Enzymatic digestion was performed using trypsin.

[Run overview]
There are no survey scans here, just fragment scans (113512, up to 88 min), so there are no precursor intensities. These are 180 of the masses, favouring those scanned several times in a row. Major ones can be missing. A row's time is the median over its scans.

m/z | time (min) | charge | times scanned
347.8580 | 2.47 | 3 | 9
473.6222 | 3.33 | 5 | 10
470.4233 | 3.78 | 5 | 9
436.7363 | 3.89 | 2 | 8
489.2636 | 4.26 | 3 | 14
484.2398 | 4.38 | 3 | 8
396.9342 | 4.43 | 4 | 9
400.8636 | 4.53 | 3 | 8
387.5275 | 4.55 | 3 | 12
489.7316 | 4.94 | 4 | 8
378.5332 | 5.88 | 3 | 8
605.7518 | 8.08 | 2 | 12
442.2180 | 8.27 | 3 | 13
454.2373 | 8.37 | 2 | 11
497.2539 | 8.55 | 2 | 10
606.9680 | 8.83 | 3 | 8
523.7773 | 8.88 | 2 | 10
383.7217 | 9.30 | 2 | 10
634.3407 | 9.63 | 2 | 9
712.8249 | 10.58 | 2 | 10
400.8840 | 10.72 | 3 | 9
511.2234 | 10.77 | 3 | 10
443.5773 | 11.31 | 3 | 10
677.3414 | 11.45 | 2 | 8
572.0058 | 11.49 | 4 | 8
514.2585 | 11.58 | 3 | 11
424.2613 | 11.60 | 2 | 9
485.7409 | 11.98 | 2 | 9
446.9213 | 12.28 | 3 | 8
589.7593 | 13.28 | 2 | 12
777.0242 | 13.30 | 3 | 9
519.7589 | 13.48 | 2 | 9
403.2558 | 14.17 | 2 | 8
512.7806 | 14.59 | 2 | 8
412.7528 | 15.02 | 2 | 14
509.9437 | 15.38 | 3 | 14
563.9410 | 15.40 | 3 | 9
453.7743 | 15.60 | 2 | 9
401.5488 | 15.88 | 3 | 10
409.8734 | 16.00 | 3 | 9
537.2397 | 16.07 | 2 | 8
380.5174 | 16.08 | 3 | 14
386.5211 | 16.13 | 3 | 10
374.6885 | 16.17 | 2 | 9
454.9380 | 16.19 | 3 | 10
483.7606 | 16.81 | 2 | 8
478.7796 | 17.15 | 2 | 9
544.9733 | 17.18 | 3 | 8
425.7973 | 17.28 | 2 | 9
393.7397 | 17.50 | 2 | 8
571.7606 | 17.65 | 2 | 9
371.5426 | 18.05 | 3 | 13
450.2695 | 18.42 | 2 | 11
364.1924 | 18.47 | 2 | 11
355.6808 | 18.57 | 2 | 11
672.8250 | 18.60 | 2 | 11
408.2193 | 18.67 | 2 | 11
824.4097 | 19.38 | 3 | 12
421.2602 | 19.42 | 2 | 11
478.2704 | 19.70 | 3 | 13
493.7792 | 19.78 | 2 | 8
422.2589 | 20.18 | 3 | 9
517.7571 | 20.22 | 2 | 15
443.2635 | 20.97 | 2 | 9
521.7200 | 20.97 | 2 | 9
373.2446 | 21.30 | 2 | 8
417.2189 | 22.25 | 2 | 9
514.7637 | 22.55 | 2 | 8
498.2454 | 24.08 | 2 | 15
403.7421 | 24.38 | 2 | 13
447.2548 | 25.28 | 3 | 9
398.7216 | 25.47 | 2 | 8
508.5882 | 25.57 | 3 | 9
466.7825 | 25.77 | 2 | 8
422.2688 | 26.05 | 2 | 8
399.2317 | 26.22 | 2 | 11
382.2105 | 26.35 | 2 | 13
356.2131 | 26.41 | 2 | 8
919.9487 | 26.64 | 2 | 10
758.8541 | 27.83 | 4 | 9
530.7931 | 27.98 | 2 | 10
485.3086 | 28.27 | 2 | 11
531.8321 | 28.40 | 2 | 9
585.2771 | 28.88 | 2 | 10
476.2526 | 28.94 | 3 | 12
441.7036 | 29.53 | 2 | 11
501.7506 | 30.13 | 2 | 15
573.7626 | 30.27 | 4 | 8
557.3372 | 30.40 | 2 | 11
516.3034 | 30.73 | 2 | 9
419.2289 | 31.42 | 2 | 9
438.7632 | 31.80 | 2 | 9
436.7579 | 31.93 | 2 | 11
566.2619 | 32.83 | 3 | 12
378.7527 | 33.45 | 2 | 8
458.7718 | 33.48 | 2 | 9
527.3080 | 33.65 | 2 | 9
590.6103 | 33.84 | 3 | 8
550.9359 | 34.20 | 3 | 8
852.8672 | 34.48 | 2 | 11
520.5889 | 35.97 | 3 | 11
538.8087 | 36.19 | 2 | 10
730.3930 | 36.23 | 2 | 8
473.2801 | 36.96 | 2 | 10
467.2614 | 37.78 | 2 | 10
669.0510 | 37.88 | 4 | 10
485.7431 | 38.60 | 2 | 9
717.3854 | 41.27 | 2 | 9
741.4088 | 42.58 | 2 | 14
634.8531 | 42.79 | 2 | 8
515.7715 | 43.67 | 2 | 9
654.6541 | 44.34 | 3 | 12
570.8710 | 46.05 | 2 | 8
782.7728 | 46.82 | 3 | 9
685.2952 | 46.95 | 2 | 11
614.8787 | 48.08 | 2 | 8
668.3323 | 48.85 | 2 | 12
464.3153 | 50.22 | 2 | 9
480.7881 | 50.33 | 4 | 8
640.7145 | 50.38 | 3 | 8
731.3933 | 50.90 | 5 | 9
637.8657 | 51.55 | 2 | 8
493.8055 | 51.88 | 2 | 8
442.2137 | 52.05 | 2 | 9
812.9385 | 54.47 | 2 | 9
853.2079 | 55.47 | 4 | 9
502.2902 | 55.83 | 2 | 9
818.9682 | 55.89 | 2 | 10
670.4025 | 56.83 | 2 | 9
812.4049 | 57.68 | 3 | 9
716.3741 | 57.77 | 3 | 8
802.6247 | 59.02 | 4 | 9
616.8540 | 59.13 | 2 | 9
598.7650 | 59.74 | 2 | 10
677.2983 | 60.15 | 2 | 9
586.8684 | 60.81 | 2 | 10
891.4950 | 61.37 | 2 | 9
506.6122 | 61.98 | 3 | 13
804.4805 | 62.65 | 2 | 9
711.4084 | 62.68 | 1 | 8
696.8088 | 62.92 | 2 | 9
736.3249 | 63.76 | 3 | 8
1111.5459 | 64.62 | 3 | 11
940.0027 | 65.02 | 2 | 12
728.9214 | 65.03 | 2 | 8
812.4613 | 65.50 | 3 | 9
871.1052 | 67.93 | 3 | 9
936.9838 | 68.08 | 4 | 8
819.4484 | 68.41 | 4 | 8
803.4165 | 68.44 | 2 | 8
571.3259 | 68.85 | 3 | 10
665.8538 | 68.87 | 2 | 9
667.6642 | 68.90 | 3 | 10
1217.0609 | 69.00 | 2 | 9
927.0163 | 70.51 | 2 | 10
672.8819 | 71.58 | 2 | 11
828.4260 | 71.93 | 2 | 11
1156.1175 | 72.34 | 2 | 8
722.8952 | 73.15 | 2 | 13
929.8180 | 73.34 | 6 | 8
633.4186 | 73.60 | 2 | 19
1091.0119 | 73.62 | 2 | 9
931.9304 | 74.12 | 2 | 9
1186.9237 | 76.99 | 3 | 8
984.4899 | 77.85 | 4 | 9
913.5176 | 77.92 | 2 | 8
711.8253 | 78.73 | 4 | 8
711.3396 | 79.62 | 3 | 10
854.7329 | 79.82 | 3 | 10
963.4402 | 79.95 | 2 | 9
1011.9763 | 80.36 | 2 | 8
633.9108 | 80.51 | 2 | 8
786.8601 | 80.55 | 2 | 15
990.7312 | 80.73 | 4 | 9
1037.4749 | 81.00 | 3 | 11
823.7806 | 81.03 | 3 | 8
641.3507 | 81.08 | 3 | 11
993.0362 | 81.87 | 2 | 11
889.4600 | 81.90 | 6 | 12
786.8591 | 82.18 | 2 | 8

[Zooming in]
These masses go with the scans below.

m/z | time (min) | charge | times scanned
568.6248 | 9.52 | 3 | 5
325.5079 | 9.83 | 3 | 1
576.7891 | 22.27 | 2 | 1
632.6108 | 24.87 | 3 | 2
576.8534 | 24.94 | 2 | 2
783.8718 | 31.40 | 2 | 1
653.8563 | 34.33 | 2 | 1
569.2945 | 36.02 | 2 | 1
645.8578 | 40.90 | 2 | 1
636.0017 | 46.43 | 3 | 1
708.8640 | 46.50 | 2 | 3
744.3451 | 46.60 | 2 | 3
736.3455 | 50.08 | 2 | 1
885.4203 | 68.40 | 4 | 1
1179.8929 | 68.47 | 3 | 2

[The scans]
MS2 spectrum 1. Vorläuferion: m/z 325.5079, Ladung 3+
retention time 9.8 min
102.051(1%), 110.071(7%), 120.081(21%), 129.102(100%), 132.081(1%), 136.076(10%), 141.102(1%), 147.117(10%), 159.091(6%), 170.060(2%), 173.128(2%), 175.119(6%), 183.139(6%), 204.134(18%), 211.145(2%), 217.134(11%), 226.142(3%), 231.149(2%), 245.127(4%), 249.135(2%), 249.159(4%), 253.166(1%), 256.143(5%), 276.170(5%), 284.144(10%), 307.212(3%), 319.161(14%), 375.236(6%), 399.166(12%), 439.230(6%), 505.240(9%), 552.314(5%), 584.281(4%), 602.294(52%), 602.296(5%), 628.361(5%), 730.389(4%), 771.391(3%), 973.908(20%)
Marked peaks: y1-H2O = 129.102, y5 = 602.294, F immonium = 120.081, y2 = 204.134, y3 = 319.161, internal-PWD = 399.166, a2 = 217.134, y4 = 505.240, y7 2+ = 439.230, W immonium = 159.091, y5-H2O = 584.281, y6 = 730.389, b2 = 245.127
Rank 1: PFKPWDGK
Chance of being right: 99%

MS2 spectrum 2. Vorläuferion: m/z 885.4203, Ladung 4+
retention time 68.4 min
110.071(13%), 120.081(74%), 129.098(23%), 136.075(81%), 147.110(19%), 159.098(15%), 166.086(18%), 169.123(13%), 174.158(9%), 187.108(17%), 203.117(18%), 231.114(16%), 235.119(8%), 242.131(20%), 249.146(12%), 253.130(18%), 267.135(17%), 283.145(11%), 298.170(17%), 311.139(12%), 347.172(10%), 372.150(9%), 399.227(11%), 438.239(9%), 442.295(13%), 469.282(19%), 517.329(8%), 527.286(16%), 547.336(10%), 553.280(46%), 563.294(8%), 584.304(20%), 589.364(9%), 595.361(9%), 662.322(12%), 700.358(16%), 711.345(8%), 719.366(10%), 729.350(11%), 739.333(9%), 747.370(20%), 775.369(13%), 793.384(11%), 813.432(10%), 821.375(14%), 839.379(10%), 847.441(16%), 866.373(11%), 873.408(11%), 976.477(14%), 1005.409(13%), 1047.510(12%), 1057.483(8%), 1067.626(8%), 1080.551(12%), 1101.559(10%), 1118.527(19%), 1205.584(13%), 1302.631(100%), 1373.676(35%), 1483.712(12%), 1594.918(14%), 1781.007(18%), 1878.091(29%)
Marked peaks: y12 = 1302.631, Y immonium = 136.075, F immonium = 120.081, y13 = 1373.676, y1 = 147.110, y10 = 1118.527, a2 = 203.117, internal-SV = 187.108, y6 = 700.358, y7 = 847.441, b2 = 231.114, y8 = 976.477, b10 = 1005.409, y11 = 1205.584, H immonium = 110.071, y14-H2O = 1483.712, y9 = 1047.510, internal-YF = 311.139, y7 3+ = 283.145, internal-FAQ = 347.172, y5 = 563.294
Rank 1: MVLSGEGSDEIFGGYLYFAQAPSAAEFHTESVK with an M+1 precursor
Chance of being right: 90%

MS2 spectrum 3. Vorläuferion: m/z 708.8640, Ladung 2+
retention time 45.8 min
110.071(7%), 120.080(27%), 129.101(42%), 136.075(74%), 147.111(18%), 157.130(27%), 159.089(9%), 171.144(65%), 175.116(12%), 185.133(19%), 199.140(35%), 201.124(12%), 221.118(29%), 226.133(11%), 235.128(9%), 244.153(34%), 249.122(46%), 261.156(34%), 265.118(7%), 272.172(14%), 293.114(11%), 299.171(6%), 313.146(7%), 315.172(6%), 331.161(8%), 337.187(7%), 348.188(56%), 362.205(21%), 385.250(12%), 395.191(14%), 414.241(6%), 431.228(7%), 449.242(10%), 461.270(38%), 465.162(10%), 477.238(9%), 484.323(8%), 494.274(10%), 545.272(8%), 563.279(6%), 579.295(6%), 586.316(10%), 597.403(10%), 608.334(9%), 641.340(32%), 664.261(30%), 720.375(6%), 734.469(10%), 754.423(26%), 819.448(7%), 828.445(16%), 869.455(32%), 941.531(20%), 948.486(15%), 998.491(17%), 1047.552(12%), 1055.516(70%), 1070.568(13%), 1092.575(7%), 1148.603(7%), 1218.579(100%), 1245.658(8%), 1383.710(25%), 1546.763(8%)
Marked peaks: y10 = 1218.579, Y immonium = 136.075, y9 = 1055.516, y7 = 869.455, y5 = 641.340, F immonium = 120.080, y6 = 754.423, b3 = 362.205, y8 = 998.491, y1 = 175.116, internal-YGED = 465.162, y4 = 494.274
Rank 1: VVYGEDIFVGYR
Chance of being right: 99%

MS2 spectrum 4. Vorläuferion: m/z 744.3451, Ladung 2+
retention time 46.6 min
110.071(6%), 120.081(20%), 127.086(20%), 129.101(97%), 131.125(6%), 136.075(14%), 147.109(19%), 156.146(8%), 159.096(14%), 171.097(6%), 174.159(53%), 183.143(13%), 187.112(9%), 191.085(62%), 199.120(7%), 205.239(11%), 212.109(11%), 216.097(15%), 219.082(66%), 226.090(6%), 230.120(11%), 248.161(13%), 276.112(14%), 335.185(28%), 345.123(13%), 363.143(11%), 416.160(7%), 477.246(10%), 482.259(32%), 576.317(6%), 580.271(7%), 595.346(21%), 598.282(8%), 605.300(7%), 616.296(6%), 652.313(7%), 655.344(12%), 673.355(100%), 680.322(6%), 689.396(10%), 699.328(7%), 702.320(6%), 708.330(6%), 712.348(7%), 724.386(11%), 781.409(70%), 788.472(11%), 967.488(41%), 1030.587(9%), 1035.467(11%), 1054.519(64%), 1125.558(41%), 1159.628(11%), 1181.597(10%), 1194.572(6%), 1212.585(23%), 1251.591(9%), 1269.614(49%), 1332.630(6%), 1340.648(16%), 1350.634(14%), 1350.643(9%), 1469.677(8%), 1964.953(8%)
Marked peaks: y1-H2O = 129.101, y7 = 781.409, b2 = 219.082, y9 = 1054.519, a2 = 191.085, y12 = 1269.614, y10 = 1125.558, y8 = 967.488, y4 = 482.259, y11 = 1212.585, y5 = 595.346, F immonium = 120.081, y13 = 1340.648, internal-AGS = 216.097, b4-H2O = 345.123, y2 = 248.161, y6 = 724.386, y12-H2O = 1251.591, y11-NH3 2+ = 598.282, prec-CH4SO 2+ = 712.348, b5-H2O = 416.160, y11-H2O = 1194.572
Rank 1: M(+15.99)AGSASWGELFSTK
Chance of being right: 99%

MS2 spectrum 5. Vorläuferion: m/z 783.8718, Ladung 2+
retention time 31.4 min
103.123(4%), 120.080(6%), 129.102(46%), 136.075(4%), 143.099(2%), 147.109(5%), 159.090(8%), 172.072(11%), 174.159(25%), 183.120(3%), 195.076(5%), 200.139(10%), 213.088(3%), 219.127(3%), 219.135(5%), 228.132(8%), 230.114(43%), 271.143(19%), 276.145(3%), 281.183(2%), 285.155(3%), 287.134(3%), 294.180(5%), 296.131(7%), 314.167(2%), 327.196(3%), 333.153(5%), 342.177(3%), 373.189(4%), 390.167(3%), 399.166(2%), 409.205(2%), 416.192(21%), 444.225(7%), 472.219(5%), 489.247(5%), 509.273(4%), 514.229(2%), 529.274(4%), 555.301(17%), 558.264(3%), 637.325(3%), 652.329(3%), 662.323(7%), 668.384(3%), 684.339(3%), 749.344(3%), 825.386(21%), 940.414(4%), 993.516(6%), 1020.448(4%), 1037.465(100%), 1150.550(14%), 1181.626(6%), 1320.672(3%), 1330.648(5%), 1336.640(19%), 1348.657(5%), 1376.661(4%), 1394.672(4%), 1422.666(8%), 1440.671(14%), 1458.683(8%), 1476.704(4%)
Marked peaks: y10 = 1037.465, b2 = 230.114, y8 = 825.386, b3 = 416.192, y12 = 1336.640, y11 = 1150.550, W immonium = 159.090, y7 = 662.323, y9 = 940.414, y10-NH3 = 1020.448, Y immonium = 136.075, b4 = 529.274, b2-NH3 = 213.088, b3-NH3 = 399.166
Rank 1: TQWLPDYGANSTGR with an M+1 precursor
Chance of being right: 90%

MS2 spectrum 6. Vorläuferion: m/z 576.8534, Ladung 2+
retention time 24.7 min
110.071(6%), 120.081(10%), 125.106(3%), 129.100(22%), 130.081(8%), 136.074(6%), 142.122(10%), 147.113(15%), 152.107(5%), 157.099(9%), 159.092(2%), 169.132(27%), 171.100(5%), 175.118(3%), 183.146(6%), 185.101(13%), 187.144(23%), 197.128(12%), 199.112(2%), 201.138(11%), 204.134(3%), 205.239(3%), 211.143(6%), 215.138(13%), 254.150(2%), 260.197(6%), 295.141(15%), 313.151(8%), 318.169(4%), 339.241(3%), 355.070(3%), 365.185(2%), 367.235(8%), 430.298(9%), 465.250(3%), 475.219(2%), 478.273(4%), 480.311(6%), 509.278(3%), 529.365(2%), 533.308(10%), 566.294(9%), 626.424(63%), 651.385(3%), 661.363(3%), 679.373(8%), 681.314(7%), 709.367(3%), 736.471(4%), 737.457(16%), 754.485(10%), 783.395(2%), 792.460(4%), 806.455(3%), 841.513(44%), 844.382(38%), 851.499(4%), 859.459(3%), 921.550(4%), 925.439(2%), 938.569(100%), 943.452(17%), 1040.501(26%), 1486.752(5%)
Marked peaks: y9 = 938.569, y6 = 626.424, y8 = 841.513, a2 = 187.144, y7-NH3 = 737.457, internal-PSQ-H2O = 295.141, y1 = 147.113, b2 = 215.138, b2-H2O = 197.128, y7 = 754.485, internal-VG = 157.099, y4 = 430.298, internal-PSQ = 313.151, internal-PVGL = 367.235, y2 = 260.197, y9-NH3 = 921.550, b5-H2O = 509.278, y5 = 529.365, internal-PVG = 254.150
Rank 1: LTPSQPVGLIK
Chance of being right: 99%
Likely co-fragmented peptide: IPVYDTFNGK, 2+, precursor 577.30. Ions: y2 = 204.134, b2 = 211.143, y5 = 566.294, y7 = 844.382, y8 = 943.452, y9 = 1040.501

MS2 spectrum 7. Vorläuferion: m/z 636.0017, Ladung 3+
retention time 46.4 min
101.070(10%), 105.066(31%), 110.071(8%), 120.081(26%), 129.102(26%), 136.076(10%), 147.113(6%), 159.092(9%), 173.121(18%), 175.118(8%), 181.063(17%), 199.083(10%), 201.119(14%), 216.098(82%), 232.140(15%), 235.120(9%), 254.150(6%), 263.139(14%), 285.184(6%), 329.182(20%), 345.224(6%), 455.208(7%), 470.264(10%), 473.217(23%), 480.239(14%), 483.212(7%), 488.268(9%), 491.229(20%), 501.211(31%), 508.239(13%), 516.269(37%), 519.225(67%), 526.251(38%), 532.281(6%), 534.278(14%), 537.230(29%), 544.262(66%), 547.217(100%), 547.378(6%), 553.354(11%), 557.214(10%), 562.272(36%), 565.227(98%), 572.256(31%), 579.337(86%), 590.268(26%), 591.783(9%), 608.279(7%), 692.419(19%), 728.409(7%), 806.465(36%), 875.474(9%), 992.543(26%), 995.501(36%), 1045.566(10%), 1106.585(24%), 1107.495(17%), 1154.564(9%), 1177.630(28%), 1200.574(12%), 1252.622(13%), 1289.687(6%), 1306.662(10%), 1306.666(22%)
Marked peaks: y5 = 579.337, b2 = 216.098, y7 = 806.465, internal-EANW = 501.211, y10 = 1177.630, y8 = 992.543, y9 = 1106.585, y11 = 1306.666, b3 = 329.182, y6 = 692.419, y2 = 232.140, Q immonium = 101.070, W immonium = 159.092, y1 = 175.118, H immonium = 110.071, y3 = 345.224
Rank 1: SQLATVEANWNLPHLGR
Chance of being right: 99%

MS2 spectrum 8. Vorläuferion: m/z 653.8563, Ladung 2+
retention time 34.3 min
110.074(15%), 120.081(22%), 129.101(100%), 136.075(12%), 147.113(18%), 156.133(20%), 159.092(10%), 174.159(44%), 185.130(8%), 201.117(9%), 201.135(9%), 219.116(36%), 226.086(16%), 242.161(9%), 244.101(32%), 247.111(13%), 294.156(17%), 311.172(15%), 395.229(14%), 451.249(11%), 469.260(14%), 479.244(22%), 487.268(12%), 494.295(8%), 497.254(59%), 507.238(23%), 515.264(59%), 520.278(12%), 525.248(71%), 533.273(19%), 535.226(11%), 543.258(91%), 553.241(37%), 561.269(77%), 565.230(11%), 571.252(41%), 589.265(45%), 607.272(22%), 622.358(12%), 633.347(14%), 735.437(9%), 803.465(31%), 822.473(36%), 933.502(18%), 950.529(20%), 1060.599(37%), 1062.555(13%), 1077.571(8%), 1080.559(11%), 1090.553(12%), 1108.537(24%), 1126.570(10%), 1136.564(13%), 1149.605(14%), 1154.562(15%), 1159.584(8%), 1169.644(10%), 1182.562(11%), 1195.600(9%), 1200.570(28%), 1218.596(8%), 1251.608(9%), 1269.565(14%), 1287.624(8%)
Marked peaks: y1-H2O = 129.101, y7 = 822.473, F immonium = 120.081, y8 = 950.529, y8-NH3 = 933.502, y1 = 147.113, b2-H2O = 226.086, y3 = 395.229, y5 = 622.358, y6 = 735.437, y4 = 494.295
Rank 1: ENIQSIQVTFK
Chance of being right: 90%

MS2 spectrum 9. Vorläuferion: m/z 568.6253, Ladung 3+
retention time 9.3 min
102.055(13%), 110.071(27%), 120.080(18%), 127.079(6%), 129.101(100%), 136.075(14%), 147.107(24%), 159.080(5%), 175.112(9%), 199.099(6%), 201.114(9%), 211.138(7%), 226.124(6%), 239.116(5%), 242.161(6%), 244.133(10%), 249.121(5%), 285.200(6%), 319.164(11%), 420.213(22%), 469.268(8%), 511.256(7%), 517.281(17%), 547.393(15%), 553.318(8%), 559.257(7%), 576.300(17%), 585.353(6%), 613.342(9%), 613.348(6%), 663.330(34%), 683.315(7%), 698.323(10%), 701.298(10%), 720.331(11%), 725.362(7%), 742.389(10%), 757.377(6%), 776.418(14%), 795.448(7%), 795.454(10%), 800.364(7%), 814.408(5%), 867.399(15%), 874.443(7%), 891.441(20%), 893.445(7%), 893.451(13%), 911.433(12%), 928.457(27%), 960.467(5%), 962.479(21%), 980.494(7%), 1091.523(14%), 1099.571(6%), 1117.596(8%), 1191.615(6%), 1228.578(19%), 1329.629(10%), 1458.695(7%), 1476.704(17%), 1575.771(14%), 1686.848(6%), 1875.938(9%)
Marked peaks: y7 = 663.330, H immonium = 110.071, b8 = 928.457, y4 = 420.213, y10 = 962.479, y9 = 891.441, y12 = 1228.578, F immonium = 120.080, y14 = 1476.704, y6 = 576.300, y8 = 776.418, y15 = 1575.771, y11 = 1091.523, E immonium = 102.055, b8-NH3 = 911.433, y3 = 319.164, y13 = 1329.629, y2-H2O = 244.133, b6 = 742.389, b6-NH3 = 725.362, y14-H2O = 1458.695, a5 = 585.353, b5 = 613.348, internal-TH = 239.116
Rank 1: KVFTHEADLSGVTGDK
Chance of being right: 99%

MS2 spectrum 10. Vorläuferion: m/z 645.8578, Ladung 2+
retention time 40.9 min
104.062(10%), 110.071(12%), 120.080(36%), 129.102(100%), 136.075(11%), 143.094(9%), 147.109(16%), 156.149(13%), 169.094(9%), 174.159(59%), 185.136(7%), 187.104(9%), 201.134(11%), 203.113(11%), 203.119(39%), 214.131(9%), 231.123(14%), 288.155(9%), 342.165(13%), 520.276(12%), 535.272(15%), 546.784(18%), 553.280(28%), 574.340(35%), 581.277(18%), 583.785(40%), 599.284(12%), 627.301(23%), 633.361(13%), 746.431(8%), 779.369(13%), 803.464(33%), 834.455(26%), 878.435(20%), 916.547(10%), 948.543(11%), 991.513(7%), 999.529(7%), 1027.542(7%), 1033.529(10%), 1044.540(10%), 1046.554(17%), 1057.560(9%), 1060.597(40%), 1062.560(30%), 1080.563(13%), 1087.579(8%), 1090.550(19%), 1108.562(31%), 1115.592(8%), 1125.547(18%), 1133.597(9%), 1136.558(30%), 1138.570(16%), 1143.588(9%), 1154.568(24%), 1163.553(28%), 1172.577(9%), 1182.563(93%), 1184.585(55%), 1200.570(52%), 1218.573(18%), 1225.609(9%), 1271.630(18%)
Marked peaks: y1-H2O = 129.102, y12 = 1060.597, a2 = 203.119, y9 = 803.464, y7 = 633.361, y6 = 520.276, y10 = 916.547, y8 = 746.431
Rank 1: MVGSLGLLSSAGAK
Chance of being right: 90%

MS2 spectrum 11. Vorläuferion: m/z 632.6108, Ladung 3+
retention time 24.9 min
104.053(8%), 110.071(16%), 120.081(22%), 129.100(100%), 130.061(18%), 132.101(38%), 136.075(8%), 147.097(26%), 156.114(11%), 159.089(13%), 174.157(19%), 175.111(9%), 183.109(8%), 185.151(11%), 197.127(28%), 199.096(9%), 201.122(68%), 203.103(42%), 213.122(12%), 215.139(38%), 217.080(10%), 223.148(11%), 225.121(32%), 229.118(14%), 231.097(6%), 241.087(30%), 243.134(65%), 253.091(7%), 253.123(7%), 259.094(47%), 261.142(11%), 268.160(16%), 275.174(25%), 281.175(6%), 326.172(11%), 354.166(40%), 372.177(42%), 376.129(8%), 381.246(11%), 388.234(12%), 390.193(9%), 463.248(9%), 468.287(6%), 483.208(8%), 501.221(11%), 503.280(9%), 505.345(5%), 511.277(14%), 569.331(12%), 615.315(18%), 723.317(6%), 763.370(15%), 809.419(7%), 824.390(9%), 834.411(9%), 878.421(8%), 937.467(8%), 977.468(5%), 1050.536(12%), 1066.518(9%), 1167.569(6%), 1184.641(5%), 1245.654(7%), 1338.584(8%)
Marked peaks: a2 = 201.122, y2 = 275.174, y6 = 763.370, b2 = 229.118, y7 = 834.411, y4 = 503.280, M immonium = 104.053
Rank 1: DIGSESTEDQAMEDIKQ
Chance of being right: 75%

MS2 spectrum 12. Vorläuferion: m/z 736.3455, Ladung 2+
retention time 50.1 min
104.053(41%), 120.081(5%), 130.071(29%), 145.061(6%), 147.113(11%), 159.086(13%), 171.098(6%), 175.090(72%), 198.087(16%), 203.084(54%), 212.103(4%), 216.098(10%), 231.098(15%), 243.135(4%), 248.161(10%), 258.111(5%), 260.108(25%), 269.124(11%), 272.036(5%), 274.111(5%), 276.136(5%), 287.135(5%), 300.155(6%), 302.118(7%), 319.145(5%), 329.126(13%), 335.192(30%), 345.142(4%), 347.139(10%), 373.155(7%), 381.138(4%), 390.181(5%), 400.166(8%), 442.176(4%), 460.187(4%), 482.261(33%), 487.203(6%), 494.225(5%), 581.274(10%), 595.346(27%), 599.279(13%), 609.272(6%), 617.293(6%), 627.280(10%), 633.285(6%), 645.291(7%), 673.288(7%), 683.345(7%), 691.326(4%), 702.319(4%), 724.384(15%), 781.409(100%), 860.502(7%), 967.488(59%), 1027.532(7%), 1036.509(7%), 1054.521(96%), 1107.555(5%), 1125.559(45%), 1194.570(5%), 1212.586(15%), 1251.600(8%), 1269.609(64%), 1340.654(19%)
Relative to scan 4, the neutral mass is about 16.00 Da lighter. Shared peaks include scan 4's y6, y7, y8, y9, y10, y11, y12 and y13. Shifted by that mass: that scan's b2 to 203.084.
Marked peaks: y7 = 781.409, y9 = 1054.521, a2 = 175.090, y12 = 1269.609, y8 = 967.488, b2 = 203.084, y10 = 1125.559, M immonium = 104.053, y4 = 482.261, y3 = 335.192, y5 = 595.346, b3 = 260.108, y13 = 1340.654, internal-AGS-H2O = 198.087, y11 = 1212.586, y6 = 724.384, b4-H2O = 329.126, y1 = 147.113, internal-AGS = 216.098, y2 = 248.161, b4 = 347.139, y12-H2O = 1251.600, b5-H2O = 400.166, y9-H2O = 1036.509, internal-GS = 145.061, b6-H2O = 487.203, internal-GEL = 300.155, a4 = 319.145, y10-H2O = 1107.555, internal-AGSA = 287.135, F immonium = 120.081, y11-H2O = 1194.570, internal-EL = 243.135
Rank 1: MAGSASWGELFSTK
Chance of being right: 99%

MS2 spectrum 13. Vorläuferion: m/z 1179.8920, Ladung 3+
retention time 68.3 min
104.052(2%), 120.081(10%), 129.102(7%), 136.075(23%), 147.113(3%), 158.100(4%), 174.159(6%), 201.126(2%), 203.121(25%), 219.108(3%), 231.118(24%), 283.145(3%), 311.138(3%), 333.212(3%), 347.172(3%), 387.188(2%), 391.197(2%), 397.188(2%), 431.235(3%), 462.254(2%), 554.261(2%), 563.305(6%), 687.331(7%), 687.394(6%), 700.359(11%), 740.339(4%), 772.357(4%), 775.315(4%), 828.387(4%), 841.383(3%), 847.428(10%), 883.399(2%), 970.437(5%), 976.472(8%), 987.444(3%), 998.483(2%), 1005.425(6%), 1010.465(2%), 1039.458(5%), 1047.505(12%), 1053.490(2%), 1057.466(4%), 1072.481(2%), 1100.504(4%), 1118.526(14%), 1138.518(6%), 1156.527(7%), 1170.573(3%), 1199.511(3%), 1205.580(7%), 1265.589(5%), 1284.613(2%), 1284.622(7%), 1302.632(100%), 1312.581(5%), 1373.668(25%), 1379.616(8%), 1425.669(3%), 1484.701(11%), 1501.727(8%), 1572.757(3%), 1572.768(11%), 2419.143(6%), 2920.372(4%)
Marked peaks: y12 = 1302.632, a2 = 203.121, y13 = 1373.668, b2 = 231.118, Y immonium = 136.075, y9 = 1047.505, y15 = 1572.768, y6 = 700.359, y14-NH3 = 1484.701, y7 = 847.428, F immonium = 120.081, b14 = 1379.616, y14 = 1501.727, y8 = 976.472, y12-H2O = 1284.622, y13 2+ = 687.331, y1-H2O = 129.102, y11 = 1205.580, b10 = 1005.425, y5 = 563.305, b12 = 1265.589, b11-H2O = 1100.504, internal-FAQ = 347.172, b4 = 431.235, y1 = 147.113, internal-YF-CO = 283.145, internal-YF = 311.138, y3 = 333.212, y18 2+ = 998.483, M immonium = 104.052, y4 = 462.254, internal-GGYL = 391.197, internal-LSGE = 387.188
Rank 1: MVLSGEGSDEIFGGYLYFAQAPSAAEFHTESVK
Chance of being right: 99%

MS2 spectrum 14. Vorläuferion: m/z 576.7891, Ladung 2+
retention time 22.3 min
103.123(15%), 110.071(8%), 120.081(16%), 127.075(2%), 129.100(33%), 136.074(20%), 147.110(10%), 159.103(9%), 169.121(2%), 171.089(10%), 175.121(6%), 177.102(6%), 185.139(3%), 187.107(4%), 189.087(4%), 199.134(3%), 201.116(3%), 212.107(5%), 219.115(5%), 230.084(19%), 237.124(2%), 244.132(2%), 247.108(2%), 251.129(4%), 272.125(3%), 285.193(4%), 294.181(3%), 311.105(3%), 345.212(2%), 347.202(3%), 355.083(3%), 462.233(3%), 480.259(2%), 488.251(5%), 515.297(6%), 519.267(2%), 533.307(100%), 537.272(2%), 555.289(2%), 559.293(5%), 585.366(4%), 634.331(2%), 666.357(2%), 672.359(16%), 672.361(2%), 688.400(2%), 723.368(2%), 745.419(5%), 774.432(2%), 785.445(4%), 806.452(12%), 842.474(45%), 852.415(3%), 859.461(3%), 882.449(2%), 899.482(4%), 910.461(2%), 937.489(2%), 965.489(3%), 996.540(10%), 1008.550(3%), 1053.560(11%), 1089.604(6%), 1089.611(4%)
Marked peaks: y8 = 842.474, Y immonium = 136.074, y1 = 175.121, y7 = 745.419, y4 = 462.233, y3 = 347.202, b2 = 311.105, y6 = 688.400, b2-CH4SO = 247.108
Rank 1: YM(+15.99)PGLLDATR
Chance of being right: 99%

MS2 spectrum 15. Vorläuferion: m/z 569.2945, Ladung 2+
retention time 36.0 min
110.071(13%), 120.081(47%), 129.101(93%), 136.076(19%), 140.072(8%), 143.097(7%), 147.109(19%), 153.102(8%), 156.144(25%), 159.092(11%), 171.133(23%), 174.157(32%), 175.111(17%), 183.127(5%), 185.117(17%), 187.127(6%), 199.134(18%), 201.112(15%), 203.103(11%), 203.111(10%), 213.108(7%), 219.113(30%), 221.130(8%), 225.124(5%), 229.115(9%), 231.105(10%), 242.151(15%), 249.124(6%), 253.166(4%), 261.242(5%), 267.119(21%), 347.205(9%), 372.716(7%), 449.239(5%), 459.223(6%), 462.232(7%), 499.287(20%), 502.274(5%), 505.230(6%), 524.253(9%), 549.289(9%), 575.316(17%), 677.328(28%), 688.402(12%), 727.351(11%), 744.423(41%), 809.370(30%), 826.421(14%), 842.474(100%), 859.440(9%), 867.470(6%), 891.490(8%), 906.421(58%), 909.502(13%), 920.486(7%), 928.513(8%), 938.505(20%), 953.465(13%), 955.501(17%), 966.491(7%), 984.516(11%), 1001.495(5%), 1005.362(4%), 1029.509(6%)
Marked peaks: y8 = 842.474, a2 = 267.119, Y immonium = 136.076, y5 = 575.316, y9-H2O = 955.501, y6 = 688.402, y3 = 347.205, y4 = 462.232
Rank 1: YMPGLLDATR with an M+1 precursor
Chance of being right: 99%

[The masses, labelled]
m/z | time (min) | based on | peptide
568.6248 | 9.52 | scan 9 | KVFTHEADLSGVTGDK
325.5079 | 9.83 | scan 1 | PFKPWDGK
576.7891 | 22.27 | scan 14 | YM(+15.99)PGLLDATR
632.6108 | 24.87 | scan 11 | DIGSESTEDQAMEDIKQ (uncertain)
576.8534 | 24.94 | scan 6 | LTPSQPVGLIK
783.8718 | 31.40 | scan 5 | TQWLPDYGANSTGR with an M+1 precursor
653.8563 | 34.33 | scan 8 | ENIQSIQVTFK
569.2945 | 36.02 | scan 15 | YMPGLLDATR with an M+1 precursor
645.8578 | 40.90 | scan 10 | MVGSLGLLSSAGAK
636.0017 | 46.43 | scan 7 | SQLATVEANWNLPHLGR
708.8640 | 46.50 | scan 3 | VVYGEDIFVGYR
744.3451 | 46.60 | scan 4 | M(+15.99)AGSASWGELFSTK
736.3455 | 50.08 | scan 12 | MAGSASWGELFSTK
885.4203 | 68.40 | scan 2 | MVLSGEGSDEIFGGYLYFAQAPSAAEFHTESVK with an M+1 precursor
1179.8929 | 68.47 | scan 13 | MVLSGEGSDEIFGGYLYFAQAPSAAEFHTESVK